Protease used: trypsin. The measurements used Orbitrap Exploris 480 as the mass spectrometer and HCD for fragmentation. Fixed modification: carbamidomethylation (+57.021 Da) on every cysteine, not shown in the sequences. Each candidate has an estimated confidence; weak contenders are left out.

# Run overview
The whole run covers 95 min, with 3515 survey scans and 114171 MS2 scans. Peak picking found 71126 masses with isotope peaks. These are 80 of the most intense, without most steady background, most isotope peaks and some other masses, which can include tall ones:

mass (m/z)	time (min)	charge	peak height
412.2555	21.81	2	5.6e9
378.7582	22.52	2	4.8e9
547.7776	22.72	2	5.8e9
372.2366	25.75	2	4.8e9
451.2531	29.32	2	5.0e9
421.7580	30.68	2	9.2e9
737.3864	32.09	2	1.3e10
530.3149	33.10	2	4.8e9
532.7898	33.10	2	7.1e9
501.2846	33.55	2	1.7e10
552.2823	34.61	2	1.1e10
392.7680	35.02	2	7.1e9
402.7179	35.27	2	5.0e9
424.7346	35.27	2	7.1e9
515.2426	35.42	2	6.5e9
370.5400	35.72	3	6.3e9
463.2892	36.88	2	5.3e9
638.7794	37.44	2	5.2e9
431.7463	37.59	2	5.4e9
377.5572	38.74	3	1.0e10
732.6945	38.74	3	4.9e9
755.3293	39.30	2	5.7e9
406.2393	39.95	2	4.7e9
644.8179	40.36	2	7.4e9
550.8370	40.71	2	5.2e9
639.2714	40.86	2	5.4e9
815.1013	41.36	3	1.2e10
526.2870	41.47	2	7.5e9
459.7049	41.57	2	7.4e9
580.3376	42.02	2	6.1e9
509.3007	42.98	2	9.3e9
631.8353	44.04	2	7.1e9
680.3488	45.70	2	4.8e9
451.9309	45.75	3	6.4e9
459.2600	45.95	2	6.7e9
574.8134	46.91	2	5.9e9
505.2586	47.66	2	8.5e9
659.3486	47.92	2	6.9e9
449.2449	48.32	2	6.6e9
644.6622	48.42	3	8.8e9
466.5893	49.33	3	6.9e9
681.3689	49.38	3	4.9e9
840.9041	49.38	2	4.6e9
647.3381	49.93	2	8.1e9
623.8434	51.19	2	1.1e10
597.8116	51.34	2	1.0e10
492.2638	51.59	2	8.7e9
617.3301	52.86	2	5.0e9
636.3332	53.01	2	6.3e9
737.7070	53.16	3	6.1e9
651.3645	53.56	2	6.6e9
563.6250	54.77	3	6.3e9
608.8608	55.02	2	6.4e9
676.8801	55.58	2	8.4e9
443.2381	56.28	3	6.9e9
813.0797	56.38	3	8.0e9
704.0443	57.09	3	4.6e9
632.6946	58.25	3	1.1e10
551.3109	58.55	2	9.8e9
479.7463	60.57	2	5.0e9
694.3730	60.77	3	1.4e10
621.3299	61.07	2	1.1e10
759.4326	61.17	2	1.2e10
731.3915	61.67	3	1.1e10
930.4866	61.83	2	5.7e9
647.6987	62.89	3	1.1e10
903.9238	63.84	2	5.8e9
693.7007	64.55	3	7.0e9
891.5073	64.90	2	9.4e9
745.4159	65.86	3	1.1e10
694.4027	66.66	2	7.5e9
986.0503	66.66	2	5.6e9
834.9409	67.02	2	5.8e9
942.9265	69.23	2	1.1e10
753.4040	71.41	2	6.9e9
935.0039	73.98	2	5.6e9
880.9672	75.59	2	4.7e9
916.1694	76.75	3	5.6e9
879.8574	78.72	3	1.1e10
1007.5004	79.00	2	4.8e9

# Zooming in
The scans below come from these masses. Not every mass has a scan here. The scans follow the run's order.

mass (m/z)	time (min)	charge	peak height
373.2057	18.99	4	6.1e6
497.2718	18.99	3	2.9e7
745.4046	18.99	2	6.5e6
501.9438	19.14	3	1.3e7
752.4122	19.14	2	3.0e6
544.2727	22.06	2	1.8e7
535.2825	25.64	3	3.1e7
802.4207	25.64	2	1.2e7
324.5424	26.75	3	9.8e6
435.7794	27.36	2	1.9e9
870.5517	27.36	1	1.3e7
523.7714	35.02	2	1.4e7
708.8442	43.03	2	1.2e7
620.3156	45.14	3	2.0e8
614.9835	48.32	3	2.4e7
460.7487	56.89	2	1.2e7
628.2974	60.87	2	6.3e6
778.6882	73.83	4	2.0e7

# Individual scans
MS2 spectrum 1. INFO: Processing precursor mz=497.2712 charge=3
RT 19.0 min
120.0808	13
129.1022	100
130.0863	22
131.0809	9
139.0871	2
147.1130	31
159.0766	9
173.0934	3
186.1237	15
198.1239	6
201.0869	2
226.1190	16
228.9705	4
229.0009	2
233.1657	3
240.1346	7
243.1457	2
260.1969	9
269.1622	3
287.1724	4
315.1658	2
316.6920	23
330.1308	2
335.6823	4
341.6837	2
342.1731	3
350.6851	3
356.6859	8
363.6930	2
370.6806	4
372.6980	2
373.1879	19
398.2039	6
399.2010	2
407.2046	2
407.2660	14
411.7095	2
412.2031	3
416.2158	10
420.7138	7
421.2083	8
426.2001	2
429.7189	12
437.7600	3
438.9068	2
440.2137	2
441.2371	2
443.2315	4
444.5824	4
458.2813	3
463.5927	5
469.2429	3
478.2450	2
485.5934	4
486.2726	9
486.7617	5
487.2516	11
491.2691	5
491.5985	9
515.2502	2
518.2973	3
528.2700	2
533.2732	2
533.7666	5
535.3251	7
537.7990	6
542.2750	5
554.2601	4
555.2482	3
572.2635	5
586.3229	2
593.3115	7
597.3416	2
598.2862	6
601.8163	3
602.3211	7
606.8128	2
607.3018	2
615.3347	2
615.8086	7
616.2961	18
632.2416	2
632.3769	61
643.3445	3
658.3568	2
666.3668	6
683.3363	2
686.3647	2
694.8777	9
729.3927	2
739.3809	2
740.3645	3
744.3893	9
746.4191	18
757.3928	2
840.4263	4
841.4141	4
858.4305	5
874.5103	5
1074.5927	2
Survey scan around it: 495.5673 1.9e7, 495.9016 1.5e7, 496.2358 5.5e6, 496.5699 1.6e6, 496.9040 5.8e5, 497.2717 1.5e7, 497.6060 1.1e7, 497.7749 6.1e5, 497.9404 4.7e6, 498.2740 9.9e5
Plausible peptides: {"TGKEAEKNPQFIK": "99%"}
Labelled peaks:
ion	m/z
y1-18	129.1022
y5	632.3769
y1	147.1130
y5(2+)	316.6920
y1-17	130.0863
internal-PQF	373.1879
b6	616.2961
y6	746.4191
internal-PQ	226.1190
internal-GK	186.1237
y3	407.2660
imm(F)	120.0808
b8(2+)	429.7189
b5	487.2516
b4	416.2158
y12(2+)	694.8777
a2	131.0809
precursor-17(3+)	491.5985
b7	744.3893
b2	159.0766
y2	260.1969
internal-PQFI	486.2726
b8-17(2+)	421.2083
y10(2+)	602.3211
y4	535.3251
y10-18(2+)	593.3115
b8-18(2+)	420.7138
b11(2+)	615.8086
b4-18	398.2039
internal-PQ-28	198.1239
y9(2+)	537.7990
b6-18	598.2862
y11(2+)	666.3668
precursor-18(3+)	491.2691
y12(3+)	463.5927
b10(2+)	542.2750
b8	858.4305
b10-17(2+)	533.7666
y7	874.5103
y11(3+)	444.5824
b8-18	840.4263
b3	287.1724
y4-17	518.2973
b3-18	269.1622
internal-EA-28	173.0934
y7(2+)	437.7600
b5-18	469.2429
b7(2+)	372.6980
b11-17(2+)	607.3018
y12-17(2+)	686.3647
internal-EA	201.0869
y6-17	729.3927
internal-KN	243.1457
y9	1074.5927
internal-EAE	330.1308
internal-GKE	315.1658
b10-18(2+)	533.2732
b9(2+)	478.2450
b7-18(2+)	363.6930

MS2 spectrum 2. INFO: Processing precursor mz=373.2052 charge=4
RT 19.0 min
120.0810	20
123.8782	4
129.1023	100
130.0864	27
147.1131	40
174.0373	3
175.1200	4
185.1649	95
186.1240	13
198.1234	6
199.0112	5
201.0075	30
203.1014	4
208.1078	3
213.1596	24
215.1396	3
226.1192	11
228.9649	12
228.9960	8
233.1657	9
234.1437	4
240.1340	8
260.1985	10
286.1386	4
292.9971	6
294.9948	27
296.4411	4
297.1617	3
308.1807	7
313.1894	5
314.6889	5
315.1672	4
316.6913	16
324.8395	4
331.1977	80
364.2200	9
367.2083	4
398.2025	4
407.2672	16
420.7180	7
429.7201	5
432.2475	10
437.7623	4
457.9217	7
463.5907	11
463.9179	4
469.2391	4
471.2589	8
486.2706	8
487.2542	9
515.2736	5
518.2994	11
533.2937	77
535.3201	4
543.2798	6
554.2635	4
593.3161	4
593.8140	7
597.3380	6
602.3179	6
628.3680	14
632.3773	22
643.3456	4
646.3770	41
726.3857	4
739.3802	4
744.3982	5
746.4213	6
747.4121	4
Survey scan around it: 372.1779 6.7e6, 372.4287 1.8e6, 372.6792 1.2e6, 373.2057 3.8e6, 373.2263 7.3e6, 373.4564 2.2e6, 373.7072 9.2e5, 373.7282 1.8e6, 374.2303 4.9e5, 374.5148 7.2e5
Same neutral mass as scan 1, at another charge and at about the same time. Shared peaks include that scan's y3, y4, y5, y5(2+), y6, y7(2+), y10(2+) and y12(3+).
Plausible peptides: {"TGKEAEKNPQFIK": "99%"}
Labelled peaks:
ion	m/z
y1-18	129.1023
y1	147.1131
y1-17	130.0864
y5	632.3773
imm(F)	120.0810
y5(2+)	316.6913
y3	407.2672
y12(3+)	463.5907
y4-17	518.2994
y2	260.1985
b5	487.2542
internal-PQFI	486.2706
y5-17(2+)	308.1807
y10-17(2+)	593.8140
b8-18(2+)	420.7180
y6	746.4213
y10(2+)	602.3179
b8(2+)	429.7201
b7	744.3982
b4-18	398.2025
b5-18	469.2391
y10-18(2+)	593.3161
y7(2+)	437.7623
internal-GKE	315.1672
y4	535.3201
b7-18	726.3857

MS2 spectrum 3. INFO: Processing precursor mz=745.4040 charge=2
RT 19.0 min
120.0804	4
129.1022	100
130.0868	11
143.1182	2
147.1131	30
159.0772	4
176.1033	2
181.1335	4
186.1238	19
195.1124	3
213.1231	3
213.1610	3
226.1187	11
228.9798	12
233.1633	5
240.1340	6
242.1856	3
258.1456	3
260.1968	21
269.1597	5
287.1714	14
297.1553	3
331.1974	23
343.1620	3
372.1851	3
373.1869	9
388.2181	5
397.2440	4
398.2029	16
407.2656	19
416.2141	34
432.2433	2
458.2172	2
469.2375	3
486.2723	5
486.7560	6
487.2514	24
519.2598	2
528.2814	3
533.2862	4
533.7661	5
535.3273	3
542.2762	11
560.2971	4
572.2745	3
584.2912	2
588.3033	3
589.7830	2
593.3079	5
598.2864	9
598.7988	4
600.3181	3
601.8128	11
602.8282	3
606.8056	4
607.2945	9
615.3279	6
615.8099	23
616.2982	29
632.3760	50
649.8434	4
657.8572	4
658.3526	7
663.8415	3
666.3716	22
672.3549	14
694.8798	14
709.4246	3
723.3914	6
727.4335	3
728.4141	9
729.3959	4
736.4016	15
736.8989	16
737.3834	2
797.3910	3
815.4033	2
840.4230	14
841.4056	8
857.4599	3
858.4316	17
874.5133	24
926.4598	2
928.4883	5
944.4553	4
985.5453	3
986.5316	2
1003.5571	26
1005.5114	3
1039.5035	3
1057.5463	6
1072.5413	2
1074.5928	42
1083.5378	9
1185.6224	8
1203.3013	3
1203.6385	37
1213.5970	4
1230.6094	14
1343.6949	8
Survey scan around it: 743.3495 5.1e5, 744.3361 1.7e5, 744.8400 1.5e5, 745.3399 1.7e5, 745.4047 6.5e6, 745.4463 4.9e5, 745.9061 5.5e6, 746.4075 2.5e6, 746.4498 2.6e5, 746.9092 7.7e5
Same neutral mass as scan 1, at another charge and at about the same time. Shared peaks include that scan's y2, y3, y4, y5, y7, y9, y11(2+) and y12(2+).
Plausible peptides: {"TGKEAEKNPQFIK": "99%"}
Labelled peaks:
ion	m/z
y1-18	129.1022
y5	632.3760
y9	1074.5928
y10	1203.6385
b4	416.2141
y1	147.1131
b6	616.2982
y8	1003.5571
y7	874.5133
b5	487.2514
b11(2+)	615.8099
y11(2+)	666.3716
y2	260.1968
y3	407.2656
internal-GK	186.1238
b8	858.4316
precursor-18(2+) M+1	736.8989
b4-18	398.2029
precursor-18(2+)	736.4016
b8-18	840.4230
b3	287.1714
b11	1230.6094
y12(2+)	694.8798
b12(2+)	672.3549
y1-17	130.0868
internal-PQ	226.1187
b10(2+)	542.2762
internal-PQF	373.1869
b10	1083.5378
b11-17(2+)	607.2945
b6-18	598.2864
b8-17	841.4056
b12	1343.6949
y10-18	1185.6224
internal-KE-18	240.1340
b10-17(2+)	533.7661
internal-PQFI	486.2723
b3-18	269.1597
a4	388.2181
imm(F)	120.0804
y6-17	729.3959
b2	159.0772
b11-18(2+)	606.8056
y11-17(2+)	657.8572
b12-17(2+)	663.8415
b5-18	469.2375
y4	535.3273
internal-EKN	372.1851
internal-KE	258.1456
y8-18	985.5453
a6	588.3033
y2-18	242.1856
y8-17	986.5316

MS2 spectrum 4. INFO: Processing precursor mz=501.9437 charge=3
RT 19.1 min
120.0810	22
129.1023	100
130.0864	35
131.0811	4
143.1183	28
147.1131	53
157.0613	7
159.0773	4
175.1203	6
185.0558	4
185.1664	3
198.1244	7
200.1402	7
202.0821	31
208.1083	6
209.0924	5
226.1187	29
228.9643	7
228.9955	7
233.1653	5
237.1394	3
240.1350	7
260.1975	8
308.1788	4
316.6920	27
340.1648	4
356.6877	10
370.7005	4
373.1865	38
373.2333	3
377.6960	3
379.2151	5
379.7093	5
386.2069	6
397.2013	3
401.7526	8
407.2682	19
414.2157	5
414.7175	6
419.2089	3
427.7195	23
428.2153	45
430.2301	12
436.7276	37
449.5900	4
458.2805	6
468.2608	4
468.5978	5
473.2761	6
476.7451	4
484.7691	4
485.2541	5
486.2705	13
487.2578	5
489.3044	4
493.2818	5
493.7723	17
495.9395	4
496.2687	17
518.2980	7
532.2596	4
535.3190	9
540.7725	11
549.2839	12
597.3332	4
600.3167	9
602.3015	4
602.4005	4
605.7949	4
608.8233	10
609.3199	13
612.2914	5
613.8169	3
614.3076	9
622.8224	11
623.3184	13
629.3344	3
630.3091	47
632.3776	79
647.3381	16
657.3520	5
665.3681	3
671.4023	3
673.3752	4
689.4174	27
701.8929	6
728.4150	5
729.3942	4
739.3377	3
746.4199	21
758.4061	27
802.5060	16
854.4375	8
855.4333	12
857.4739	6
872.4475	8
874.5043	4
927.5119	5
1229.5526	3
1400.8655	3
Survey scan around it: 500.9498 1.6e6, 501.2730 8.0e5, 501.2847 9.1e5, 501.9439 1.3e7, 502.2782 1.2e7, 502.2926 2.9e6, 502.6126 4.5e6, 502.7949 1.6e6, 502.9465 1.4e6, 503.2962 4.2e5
Plausible peptides: {"TGKE[+14.0157]AEKNPQFIK": "45%", "TGK[+14.0157]EAEKNPQFIK": "35%", "TGKEAE[+14.0157]KNPQFIK": "10%"}
Localization is not certain.
Labelled peaks, taking the likeliest candidate:
ion	m/z
y1-18	129.1023
y5	632.3776
y1	147.1131
b6	630.3091
b8-17(2+)	428.2153
internal-PQF	373.1865
b8(2+)	436.7276
y1-17	130.0864
internal-PQ	226.1187
b7	758.4061
y5(2+)	316.6920
b8-18(2+)	427.7195
imm(F)	120.0810
y6	746.4199
y3	407.2682
y8-17(2+)	493.7723
precursor-17(3+)	496.2687
internal-PQFI	486.2705
b11(2+) M+1	623.3184
b4	430.2301
b10(2+)	549.2839
b11(2+)	622.8224
b10-17(2+)	540.7725
y4	535.3190
b11-17(2+)	614.3076
y2	260.1975
b8-18	854.4375
b8	872.4475
internal-PQ-28	198.1244
y4-17	518.2980
y12(2+)	701.8929
b7(2+)	379.7093
y8-18(2+)	493.2818
b9(2+)	485.2541
y12(3+) M+1	468.5978
y5-17(2+)	308.1788
a2	131.0811
y6-17	729.3942
b7-18(2+)	370.7005
y12(3+)	468.2608
b2	159.0773
internal-NPQ	340.1648
y11(2+)	673.3752
b9-17(2+)	476.7451
precursor-18(3+)	495.9395
b11-18(2+)	613.8169

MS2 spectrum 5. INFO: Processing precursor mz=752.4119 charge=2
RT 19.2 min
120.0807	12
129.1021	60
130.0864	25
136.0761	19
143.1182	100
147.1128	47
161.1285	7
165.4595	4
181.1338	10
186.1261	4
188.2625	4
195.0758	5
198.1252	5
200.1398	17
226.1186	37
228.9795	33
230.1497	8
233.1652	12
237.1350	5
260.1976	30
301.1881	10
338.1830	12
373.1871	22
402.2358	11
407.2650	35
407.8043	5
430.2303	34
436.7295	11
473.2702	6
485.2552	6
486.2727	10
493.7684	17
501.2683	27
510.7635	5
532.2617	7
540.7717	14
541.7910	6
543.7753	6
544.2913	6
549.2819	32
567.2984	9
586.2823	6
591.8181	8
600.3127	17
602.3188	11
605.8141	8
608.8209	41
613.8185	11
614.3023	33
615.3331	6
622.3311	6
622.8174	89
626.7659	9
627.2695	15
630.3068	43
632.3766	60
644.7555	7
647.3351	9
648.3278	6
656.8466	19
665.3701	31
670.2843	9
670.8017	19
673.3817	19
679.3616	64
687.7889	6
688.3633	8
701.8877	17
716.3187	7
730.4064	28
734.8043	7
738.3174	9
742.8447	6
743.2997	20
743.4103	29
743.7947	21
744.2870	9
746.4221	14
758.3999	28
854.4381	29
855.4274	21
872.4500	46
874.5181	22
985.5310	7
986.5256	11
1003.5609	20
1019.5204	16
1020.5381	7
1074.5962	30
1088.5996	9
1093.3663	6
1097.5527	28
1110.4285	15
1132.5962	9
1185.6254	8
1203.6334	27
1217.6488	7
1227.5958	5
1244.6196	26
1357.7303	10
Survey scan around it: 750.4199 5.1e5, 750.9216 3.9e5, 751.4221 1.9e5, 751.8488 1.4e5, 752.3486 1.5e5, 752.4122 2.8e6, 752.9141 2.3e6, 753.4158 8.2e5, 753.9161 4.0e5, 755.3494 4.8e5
Compared with scan 3, this peptide measures about 14.02 Da heavier. Shared peaks include scan 3's y1, y2, y3, y5, y7, y8, y9 and y10. Moved by the same mass: scan 3's b3 to 301.1881, b4 to 430.2303, b5 to 501.2683, b6 to 630.3068, b8 to 872.4500.
Plausible peptides: {"TGK[+14.0157]EAEKNPQFIK": "90%"}
Labelled peaks:
ion	m/z
b11(2+)	622.8174
b12(2+)	679.3616
y1-18	129.1021
y5	632.3766
y1	147.1128
b8	872.4500
b6	630.3068
internal-PQ	226.1186
y3	407.2650
b4	430.2303
b11-17(2+)	614.3023
b10(2+)	549.2819
y2	260.1976
y9	1074.5962
precursor-18(2+)	743.4103
b8-18	854.4381
b7	758.3999
b10	1097.5527
a7	730.4064
b5	501.2683
y10	1203.6334
b11	1244.6196
y1-17	130.0864
internal-PQF	373.1871
y7	874.5181
b8-17	855.4274
y8	1003.5609
y11(2+)	673.3817
y12(2+)	701.8877
internal-GK[+14.0157]	200.1398
y8-17(2+)	493.7684
y6	746.4221
b10-17(2+)	540.7717
imm(F)	120.0807
a4	402.2358
b11-18(2+)	613.8185
y8-17	986.5256
y10(2+)	602.3188
b8(2+)	436.7295
b12	1357.7303
internal-PQFI	486.2727
b3	301.1881
y10-18	1185.6254
b9(2+)	485.2552
a5	473.2702
internal-PQ-28	198.1252
b11-17	1227.5958

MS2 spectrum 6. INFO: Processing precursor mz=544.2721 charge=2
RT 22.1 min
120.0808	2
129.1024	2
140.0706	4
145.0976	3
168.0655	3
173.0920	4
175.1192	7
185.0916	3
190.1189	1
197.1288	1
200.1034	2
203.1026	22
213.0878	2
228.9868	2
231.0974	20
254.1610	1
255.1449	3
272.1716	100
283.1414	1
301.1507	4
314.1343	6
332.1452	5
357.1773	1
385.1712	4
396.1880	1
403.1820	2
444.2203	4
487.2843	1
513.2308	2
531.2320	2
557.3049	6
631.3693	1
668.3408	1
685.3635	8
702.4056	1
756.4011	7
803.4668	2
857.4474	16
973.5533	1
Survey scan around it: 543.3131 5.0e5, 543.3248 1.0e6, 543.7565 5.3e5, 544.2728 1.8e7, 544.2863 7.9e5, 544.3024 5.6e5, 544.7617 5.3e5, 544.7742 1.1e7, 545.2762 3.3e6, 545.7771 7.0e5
Plausible peptides: {"TETAQIGDPR": "99%"}
Labelled peaks:
ion	m/z
y2	272.1716
a2	203.1026
b2	231.0974
y8	857.4474
y6	685.3635
y7	756.4011
y1	175.1192
y5	557.3049
b3-18	314.1343
b3	332.1452
y4	444.2203
internal-TAQ	301.1507
b4-18	385.1712
internal-TA	173.0920
y2-17	255.1449
internal-TA-28	145.0976
internal-AQ	200.1034
b5-18	513.2308
b2-18	213.0878
b4	403.1820
y2-18	254.1610
internal-TAQ-18	283.1414
y6-17	668.3408

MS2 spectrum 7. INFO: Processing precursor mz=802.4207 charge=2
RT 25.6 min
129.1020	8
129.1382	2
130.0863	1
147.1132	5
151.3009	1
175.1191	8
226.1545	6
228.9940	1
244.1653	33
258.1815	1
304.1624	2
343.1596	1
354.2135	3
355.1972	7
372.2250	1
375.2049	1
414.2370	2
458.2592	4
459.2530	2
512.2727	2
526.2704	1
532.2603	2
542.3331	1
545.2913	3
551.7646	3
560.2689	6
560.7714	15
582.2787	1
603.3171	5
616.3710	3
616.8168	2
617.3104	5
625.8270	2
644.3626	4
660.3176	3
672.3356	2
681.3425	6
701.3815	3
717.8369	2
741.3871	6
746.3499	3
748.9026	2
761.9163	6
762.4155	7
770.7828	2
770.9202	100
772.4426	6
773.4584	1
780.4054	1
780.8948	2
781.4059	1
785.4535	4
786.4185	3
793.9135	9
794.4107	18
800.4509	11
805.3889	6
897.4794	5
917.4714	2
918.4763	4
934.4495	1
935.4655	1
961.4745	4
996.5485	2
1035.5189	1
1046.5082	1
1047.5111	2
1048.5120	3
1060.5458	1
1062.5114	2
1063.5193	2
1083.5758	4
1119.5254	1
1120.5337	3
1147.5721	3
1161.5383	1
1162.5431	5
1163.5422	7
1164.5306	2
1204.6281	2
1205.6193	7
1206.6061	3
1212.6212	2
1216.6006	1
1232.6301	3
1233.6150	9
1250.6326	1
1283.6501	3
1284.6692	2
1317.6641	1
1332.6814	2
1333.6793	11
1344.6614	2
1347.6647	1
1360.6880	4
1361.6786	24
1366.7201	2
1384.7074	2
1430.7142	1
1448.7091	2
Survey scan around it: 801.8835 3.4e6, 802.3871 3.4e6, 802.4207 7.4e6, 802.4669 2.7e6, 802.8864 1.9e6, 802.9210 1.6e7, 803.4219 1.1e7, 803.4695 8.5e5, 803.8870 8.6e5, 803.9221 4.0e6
Plausible peptides: {"RAFHSSFTQGLQPK": "99%"}
Labelled peaks:
ion	m/z
y2	244.1653
precursor-17(2+)	793.9135
y1-18	129.1020
y3-17	355.1972
y2-18	226.1545
b10(2+)	560.2689
y1	147.1132
b12	1360.6880
b11	1232.6301
y3-18	354.2135
b10-17(2+)	551.7646
y11-17	1212.6212
b9 M+1	1063.5193
a11	1204.6281
a12	1332.6814
b12-17(2+)	672.3356
b4	512.2727
b9	1062.5114
b11(2+)	616.8168
y3	372.2250
b5-17	582.2787
y5	542.3331
b10	1119.5254
y1-17	130.0863
b8	934.4495
y13-17	1430.7142
Likely co-fragmented peptide: LGDGVDEGGEIKEER/2 at m/z 801.89, with y1 175.1191, y2 304.1624, b4 343.1596, y8 917.4714, y9 1046.5082, y10 1161.5383

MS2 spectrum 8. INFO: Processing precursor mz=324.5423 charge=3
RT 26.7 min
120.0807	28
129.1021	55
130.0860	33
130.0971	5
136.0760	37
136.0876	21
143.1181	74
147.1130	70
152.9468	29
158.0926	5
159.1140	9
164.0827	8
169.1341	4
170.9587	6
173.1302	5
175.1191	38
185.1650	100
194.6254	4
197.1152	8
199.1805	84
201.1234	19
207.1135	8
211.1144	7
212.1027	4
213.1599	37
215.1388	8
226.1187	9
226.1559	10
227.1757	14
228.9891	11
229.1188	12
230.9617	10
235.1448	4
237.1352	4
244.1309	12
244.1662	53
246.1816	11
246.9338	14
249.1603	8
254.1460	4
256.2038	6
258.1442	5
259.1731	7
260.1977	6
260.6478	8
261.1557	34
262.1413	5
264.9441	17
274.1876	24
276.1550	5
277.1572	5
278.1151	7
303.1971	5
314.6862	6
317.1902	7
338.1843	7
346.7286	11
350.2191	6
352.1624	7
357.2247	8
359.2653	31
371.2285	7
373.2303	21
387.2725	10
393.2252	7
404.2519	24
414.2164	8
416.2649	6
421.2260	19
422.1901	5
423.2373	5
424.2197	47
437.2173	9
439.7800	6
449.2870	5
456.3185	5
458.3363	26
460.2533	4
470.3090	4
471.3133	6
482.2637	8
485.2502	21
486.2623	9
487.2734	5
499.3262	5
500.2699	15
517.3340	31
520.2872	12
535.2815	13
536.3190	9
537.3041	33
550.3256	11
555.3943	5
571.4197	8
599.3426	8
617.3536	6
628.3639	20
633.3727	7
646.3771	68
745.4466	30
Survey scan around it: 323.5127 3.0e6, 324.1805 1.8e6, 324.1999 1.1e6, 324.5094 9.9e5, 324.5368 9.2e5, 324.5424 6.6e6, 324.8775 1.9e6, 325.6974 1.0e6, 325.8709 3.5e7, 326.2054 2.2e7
Plausible peptides: {"LIIEVTGVK": "65%"}
Labelled peaks:
ion	m/z
a2	199.1805
y1	147.1130
y1-18	129.1021
y1-17	130.0860
y7	745.4466
y4	404.2519
y7(2+)	373.2303
b2	227.1757
y2	246.1816

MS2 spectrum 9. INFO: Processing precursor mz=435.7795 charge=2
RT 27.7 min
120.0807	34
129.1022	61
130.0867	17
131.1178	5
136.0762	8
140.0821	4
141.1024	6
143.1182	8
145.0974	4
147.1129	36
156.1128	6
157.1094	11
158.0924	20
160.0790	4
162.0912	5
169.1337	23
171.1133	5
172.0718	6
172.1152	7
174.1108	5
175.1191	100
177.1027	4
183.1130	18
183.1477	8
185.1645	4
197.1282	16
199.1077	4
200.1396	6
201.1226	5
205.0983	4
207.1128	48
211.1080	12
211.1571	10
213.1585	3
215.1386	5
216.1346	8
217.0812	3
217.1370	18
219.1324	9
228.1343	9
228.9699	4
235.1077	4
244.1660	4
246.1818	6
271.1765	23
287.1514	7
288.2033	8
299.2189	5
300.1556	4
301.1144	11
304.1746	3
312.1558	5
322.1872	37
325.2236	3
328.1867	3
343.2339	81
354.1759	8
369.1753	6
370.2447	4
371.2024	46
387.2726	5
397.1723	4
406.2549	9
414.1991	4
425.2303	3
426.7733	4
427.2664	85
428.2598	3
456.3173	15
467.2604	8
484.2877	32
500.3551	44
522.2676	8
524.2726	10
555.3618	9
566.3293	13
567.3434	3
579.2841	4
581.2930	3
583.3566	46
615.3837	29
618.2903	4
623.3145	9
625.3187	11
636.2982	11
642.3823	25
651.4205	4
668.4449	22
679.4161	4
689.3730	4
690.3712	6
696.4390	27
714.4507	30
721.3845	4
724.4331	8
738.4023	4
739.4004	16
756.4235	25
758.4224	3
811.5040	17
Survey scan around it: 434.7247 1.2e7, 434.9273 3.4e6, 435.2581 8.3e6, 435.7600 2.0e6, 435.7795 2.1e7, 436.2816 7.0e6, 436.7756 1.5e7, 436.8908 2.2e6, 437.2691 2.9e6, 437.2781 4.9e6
Plausible peptides: {"RVDIVLR": "99%"}
Labelled peaks:
ion	m/z
y1	175.1191
precursor-17(2+)	427.2664
b3	371.2024
b5	583.3566
y4	500.3551
b4	484.2877
y6	714.4507
y5	615.3837
b6	696.4390
y2-17	271.1765
a6	668.4449
y1-17	158.0924
b5-17	566.3293
y1-18	157.1094
a5	555.3618
y2	288.2033
b3-17	354.1759
b4-17	467.2604
y3	387.2726
precursor-18(2+)	426.7733
y3-17	370.2447
b6-17	679.4161
internal-VDI	328.1867

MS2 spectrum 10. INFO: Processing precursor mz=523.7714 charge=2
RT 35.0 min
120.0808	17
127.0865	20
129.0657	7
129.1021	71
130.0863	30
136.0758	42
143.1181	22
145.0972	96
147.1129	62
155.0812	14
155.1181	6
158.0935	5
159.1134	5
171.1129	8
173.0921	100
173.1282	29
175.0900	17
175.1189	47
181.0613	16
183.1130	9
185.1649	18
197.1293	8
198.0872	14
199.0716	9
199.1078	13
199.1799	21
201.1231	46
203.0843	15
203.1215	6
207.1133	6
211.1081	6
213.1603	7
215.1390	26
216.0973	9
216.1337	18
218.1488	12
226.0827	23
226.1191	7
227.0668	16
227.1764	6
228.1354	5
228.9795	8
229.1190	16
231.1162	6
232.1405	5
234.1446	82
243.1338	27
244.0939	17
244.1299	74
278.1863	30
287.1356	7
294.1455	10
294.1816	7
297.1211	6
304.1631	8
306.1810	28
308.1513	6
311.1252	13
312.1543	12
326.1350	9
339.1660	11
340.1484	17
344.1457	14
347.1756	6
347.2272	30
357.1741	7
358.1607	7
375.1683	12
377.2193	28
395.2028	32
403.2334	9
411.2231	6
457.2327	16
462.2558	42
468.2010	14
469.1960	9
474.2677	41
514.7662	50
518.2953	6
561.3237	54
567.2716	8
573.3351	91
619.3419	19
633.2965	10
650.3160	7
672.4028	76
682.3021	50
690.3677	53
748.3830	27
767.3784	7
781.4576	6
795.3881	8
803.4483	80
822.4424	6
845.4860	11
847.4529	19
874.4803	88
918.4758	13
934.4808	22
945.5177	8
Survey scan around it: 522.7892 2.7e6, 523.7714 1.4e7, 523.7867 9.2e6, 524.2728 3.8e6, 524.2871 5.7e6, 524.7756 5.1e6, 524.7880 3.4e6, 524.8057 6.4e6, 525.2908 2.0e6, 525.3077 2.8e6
Plausible peptides: {"QDLEVDISK": "99%"}
Labelled peaks:
ion	m/z
y2	234.1446
y7	803.4483
y1-18	129.1021
y1	147.1129
y5	561.3237
y6	690.3677
b6-18	682.3021
precursor-18(2+)	514.7662
y4	462.2558
y1-17	130.0863
y3	347.2272
b2-18	226.0827
y2-18	216.1337
b3-17	340.1484
b2	244.0939
b2-17	227.0668
internal-EVD	344.1457
y8	918.4758
b3-18	339.1660
b4-17	469.1960
internal-EVD-18	326.1350
a2	216.0973
b5-18	567.2716
b7-18	795.3881
b3	357.1741
internal-DLE	358.1607

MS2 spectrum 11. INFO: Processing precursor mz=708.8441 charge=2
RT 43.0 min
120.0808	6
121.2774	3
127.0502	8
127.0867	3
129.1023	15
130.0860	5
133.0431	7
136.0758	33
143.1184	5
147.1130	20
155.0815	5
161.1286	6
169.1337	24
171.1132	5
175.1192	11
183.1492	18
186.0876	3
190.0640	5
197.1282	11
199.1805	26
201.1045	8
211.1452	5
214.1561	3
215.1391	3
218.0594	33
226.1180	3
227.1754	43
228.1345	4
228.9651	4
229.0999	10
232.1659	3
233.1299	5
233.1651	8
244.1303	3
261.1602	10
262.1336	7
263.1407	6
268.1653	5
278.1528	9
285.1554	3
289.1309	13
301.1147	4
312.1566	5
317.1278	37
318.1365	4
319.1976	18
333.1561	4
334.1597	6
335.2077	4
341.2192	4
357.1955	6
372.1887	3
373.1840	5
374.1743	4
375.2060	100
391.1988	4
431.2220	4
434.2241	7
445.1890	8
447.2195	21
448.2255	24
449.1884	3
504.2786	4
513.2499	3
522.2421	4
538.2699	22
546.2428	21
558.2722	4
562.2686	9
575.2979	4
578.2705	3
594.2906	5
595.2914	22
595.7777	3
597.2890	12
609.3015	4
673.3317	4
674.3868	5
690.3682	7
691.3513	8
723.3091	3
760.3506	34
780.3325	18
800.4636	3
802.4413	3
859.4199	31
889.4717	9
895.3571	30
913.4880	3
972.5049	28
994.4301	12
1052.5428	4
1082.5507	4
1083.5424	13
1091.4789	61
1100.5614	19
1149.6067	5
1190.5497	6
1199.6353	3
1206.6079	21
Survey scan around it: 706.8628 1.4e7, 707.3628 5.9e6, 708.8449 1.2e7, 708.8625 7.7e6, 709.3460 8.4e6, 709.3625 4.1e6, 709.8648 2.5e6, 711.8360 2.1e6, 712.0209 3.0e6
Plausible peptides: unknown

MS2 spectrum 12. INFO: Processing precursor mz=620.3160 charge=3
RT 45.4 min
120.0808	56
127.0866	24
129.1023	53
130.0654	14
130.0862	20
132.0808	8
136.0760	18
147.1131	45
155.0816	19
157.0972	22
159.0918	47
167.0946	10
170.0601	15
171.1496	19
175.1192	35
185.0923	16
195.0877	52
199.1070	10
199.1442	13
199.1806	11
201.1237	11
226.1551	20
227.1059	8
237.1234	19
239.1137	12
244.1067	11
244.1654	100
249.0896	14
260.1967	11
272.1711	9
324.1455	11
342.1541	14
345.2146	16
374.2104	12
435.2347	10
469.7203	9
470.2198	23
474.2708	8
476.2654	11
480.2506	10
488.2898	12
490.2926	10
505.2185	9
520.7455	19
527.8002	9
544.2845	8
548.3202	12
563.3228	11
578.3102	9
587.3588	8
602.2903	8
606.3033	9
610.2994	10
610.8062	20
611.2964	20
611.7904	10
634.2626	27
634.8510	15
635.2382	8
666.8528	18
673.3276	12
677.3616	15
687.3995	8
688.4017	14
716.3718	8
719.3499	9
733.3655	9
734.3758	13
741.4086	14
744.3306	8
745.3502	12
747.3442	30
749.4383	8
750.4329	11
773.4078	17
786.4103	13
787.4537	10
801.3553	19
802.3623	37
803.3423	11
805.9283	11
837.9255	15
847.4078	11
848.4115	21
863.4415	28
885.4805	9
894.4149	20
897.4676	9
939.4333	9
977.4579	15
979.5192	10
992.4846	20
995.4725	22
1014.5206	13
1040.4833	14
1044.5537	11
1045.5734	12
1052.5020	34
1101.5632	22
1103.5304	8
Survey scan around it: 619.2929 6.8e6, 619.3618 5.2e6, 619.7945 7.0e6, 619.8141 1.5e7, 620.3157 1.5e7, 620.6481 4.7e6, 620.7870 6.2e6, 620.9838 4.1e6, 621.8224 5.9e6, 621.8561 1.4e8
Plausible peptides: {"SPENVLM[+15.9949]IPDSEISRR": "90%"}
Labelled peaks:
ion	m/z
y1	175.1192
a2	157.0972
y11(2+)	666.8528
y13(2+)	773.4078
b2	185.0923
y14(2+)	837.9255
y11-64(2+)	634.8510
y13-64(2+)	741.4086
y6(2+)	374.2104
y14-64(2+)	805.9283
y8(2+)	480.2506
y10(2+)	610.2994
y10-64(2+)	578.3102
Likely co-fragmented peptide: HGFYEIFTPK/2 at m/z 619.81, with y1 147.1131, b2 195.0877, y2 244.1654, b3 342.1541, y3 345.2146, b4 505.2185, b5 634.2626, b6 747.3442, b7 894.4149, y7 897.4676, y9 1101.5632

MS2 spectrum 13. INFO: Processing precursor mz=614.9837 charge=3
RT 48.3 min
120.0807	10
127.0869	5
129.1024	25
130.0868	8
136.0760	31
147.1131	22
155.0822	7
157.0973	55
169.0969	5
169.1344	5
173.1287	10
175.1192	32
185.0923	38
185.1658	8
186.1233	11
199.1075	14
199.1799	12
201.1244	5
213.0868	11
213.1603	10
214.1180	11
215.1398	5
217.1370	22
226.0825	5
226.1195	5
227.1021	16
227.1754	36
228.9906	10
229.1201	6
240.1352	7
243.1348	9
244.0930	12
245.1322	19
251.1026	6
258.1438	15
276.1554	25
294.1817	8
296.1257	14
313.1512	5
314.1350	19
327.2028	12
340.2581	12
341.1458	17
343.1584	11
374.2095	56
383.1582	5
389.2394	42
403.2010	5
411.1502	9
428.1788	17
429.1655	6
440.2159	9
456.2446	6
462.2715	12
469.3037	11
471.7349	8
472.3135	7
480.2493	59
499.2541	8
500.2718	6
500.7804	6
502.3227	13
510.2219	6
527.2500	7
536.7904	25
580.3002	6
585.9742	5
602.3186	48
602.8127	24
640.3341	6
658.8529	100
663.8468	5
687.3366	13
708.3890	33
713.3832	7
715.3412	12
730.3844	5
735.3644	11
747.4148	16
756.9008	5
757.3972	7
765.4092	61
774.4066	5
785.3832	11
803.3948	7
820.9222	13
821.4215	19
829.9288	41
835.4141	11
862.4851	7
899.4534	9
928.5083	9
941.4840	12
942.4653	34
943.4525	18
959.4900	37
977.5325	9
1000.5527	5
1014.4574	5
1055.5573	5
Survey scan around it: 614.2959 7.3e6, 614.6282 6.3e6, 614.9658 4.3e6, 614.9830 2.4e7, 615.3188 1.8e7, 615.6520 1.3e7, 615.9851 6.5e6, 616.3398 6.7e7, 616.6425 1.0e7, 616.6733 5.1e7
Relative to scan 12, this peptide measures about 16.00 Da lighter. Shared peaks include that scan's b2, y1, y6(2+) and y8(2+). Shifted by that mass, divided by the ion's charge: that scan's y11(2+) to 658.8529, y13(2+) to 765.4092, y14(2+) to 829.9288.
Plausible peptides: {"SPENVLMIPDSEISRR": "99%"}
Labelled peaks:
ion	m/z
y11(2+)	658.8529
y13(2+)	765.4092
y8(2+)	480.2493
y6(2+)	374.2095
a2	157.0973
y10(2+)	602.3186
y14(2+)	829.9288
b2	185.0923
y8	959.4900
y8-17	942.4653
y12(2+)	708.3890
y1	175.1192
y9(2+)	536.7904
internal-LM-28	217.1370
internal-LM	245.1322
b3	314.1350
y14-17(2+)	821.4215
b4	428.1788
internal-PEN	341.1458
internal-PE	227.1021
y6	747.4148
b3-18	296.1257
internal-PE-28	199.1075
y14-18(2+)	820.9222
internal-EN	244.0930
internal-NVL	327.2028
y8-18	941.4840
internal-PD	213.0868
internal-NV	214.1180
internal-NV-28	186.1233
internal-IS-28	173.1287
internal-VL	213.1603
b4-17	411.1502
internal-EI	243.1348
internal-PENV	440.2159
internal-VL-28	185.1658
a5	499.2541
y8-17(2+)	471.7349
b5	527.2500
y13-17(2+) M+1	757.3972
internal-ENVL	456.2446
b6	640.3341
b5-17	510.2219
internal-PDSE	429.1655
y15(3+)	585.9742
y9-17	1055.5573
internal-EN-18	226.0825
y6-17	730.3844
y13-17(2+)	756.9008
internal-EI-28	215.1398
internal-IS	201.1244

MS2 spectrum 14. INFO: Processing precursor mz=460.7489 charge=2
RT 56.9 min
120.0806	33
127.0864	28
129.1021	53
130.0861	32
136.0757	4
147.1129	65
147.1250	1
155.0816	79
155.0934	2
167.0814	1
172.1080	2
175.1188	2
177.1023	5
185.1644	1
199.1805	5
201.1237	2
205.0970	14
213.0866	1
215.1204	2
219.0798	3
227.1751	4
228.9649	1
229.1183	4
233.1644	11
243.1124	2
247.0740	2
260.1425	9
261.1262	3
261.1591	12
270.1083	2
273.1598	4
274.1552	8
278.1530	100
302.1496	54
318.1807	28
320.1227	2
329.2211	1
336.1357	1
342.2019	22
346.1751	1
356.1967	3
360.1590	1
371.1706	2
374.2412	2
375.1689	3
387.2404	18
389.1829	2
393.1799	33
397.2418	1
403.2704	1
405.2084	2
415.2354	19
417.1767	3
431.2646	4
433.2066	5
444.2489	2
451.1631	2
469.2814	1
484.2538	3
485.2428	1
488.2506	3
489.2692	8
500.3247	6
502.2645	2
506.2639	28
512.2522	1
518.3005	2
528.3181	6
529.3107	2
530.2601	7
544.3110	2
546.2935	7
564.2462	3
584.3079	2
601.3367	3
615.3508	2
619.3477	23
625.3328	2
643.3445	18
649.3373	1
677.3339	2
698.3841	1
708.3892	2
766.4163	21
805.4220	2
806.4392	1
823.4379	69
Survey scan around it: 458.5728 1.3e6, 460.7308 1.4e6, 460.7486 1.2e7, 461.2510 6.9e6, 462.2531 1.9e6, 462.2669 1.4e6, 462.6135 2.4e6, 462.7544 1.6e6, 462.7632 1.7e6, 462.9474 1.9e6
Plausible peptides: {"PGFLLDMK": "99%"}
Labelled peaks:
ion	m/z
y2	278.1530
b2	155.0816
y7	823.4379
y1	147.1129
b3	302.1496
y1-18	129.1021
imm(F)	120.0806
y3	393.1799
y1-17	130.0861
internal-GFL	318.1807
y4	506.2639
a2	127.0864
y5	619.3477
internal-LLD	342.2019
y6	766.4163
b4	415.2354
a4	387.2404
b6	643.3445
internal-GF	205.0970
internal-FL	261.1591
internal-FL-28	233.1644
y2-18	260.1425
internal-FLLD	489.2692
a3	274.1552
b5	528.3181
a5	500.3247
internal-GF-28	177.1023
internal-LL-28	199.1805
internal-LL	227.1751
internal-LD	229.1183
internal-GFLL	431.2646
y3-18	375.1689
y5-18	601.3367
y2-17	261.1262
y4-18	488.2506
internal-DM-28	219.0798
y7-18	805.4220
a6	615.3508
internal-LD-28	201.1237
b6-18	625.3328
internal-DM	247.0740
internal-FLL	374.2412
internal-LDM	360.1590

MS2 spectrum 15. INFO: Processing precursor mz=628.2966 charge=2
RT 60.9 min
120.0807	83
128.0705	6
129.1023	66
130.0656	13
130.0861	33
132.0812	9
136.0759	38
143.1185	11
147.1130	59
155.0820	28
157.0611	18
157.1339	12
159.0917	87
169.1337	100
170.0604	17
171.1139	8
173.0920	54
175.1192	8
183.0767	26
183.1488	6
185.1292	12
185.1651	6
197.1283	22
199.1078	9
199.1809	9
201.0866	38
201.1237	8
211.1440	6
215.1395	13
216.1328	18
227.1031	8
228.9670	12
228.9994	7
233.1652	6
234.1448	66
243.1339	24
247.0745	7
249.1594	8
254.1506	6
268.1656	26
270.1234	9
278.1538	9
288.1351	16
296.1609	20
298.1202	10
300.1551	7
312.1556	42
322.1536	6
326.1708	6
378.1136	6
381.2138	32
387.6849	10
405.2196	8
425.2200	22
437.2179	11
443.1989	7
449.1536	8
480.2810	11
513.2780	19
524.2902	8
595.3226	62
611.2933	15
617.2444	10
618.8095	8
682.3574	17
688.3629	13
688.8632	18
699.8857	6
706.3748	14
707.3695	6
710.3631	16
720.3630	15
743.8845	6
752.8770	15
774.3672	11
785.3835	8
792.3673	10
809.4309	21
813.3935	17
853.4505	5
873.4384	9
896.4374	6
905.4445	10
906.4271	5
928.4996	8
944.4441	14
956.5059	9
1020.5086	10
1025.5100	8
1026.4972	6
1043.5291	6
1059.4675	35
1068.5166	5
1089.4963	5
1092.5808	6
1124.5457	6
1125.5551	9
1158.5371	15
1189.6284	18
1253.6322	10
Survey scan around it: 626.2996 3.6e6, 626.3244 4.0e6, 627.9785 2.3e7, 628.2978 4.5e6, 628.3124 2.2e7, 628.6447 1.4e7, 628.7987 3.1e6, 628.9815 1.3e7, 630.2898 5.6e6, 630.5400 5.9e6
Plausible peptides: {"PVDMMASVFMK": "99%"}
Labelled peaks:
ion	m/z
a2	169.1337
imm(F)	120.0807
y1-18	129.1023
y1	147.1130
b3	312.1556
y9	1059.4675
y1-17	130.0861
b2	197.1283
y3	425.2200
y7	813.3935
y6	682.3574
y10	1158.5371
y8	944.4441
y2	278.1538
internal-DMMA	449.1536
y4	524.2902
b4	443.1989
internal-DMM	378.1136

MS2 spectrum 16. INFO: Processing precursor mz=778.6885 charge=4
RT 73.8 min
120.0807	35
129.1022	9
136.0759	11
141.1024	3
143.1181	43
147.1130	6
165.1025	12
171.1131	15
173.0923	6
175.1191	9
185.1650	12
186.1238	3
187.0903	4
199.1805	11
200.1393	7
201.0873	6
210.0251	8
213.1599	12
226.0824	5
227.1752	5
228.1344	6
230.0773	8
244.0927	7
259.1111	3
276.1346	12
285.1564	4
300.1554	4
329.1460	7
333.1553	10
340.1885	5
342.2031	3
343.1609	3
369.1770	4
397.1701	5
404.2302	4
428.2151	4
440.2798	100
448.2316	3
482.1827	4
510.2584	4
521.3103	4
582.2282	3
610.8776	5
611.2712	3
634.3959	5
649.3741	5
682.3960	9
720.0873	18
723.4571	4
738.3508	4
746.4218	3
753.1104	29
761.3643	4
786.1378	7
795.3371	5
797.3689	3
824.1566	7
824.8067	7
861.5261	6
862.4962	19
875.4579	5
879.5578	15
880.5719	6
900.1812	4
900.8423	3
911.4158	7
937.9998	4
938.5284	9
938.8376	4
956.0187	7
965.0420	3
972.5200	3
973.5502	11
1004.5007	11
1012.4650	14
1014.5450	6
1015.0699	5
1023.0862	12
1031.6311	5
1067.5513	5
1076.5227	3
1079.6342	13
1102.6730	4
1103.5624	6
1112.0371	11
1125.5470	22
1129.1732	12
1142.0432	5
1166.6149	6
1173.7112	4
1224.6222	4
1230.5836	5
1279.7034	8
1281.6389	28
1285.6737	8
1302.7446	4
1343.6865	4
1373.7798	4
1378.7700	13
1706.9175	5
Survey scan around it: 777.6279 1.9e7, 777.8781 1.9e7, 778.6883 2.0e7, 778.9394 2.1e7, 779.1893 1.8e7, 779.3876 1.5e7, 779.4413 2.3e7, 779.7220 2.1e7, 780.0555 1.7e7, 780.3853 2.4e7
Plausible peptides: {"GIENLDNVVIVAATNRPDILDPALLRPGR": "99%"}
Labelled peaks:
ion	m/z
y8(2+)	440.2798
a2	143.1181
y21(3+)	753.1104
y24(3+)	862.4962
y20(3+)	720.0873
y8	879.5578
b2	171.1131
y20(2+)	1079.6342
y19(2+)	1023.0862
internal-VI-28	185.1650
internal-VI	213.1599
y21(2+)	1129.1732
y3(2+)	165.1025
y18(2+)	973.5502
internal-IL-28	199.1805
y19(3+)	682.3960
y1	175.1191
internal-DN	230.0773
y23(3+)	824.1566
y22(3+)	786.1378
internal-NL-28	200.1393
internal-EN	244.0927
internal-DNV	329.1460
internal-AT	173.0923
internal-NL	228.1344
internal-EN-18	226.0824
y11(2+)	610.8776
y18(3+)	649.3741
b4-17	397.1701
internal-IL	227.1752
b5-17	510.2584
y25(3+)	900.1812
internal-DNVV	428.2151
b7-18	738.3508
b3	300.1554
b18-17(2+)	937.9998
y18-17(2+)	965.0420
internal-DIL	342.2031
internal-NLD	343.1609

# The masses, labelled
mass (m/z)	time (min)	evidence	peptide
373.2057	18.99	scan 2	TGKEAEKNPQFIK
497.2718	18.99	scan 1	TGKEAEKNPQFIK
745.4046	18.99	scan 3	TGKEAEKNPQFIK
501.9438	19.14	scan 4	TGKE[+14.0157]AEKNPQFIK (site uncertain)
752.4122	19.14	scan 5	TGK[+14.0157]EAEKNPQFIK
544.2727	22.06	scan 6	TETAQIGDPR
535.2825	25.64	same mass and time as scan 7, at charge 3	RAFHSSFTQGLQPK
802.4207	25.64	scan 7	RAFHSSFTQGLQPK
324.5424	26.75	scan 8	LIIEVTGVK (uncertain)
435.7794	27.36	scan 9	RVDIVLR
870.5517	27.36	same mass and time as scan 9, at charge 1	RVDIVLR
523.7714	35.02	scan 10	QDLEVDISK
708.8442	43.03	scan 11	unlabelled
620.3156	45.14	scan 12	SPENVLM[+15.9949]IPDSEISRR
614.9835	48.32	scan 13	SPENVLMIPDSEISRR
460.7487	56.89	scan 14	PGFLLDMK
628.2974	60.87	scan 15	PVDMMASVFMK
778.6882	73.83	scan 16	GIENLDNVVIVAATNRPDILDPALLRPGR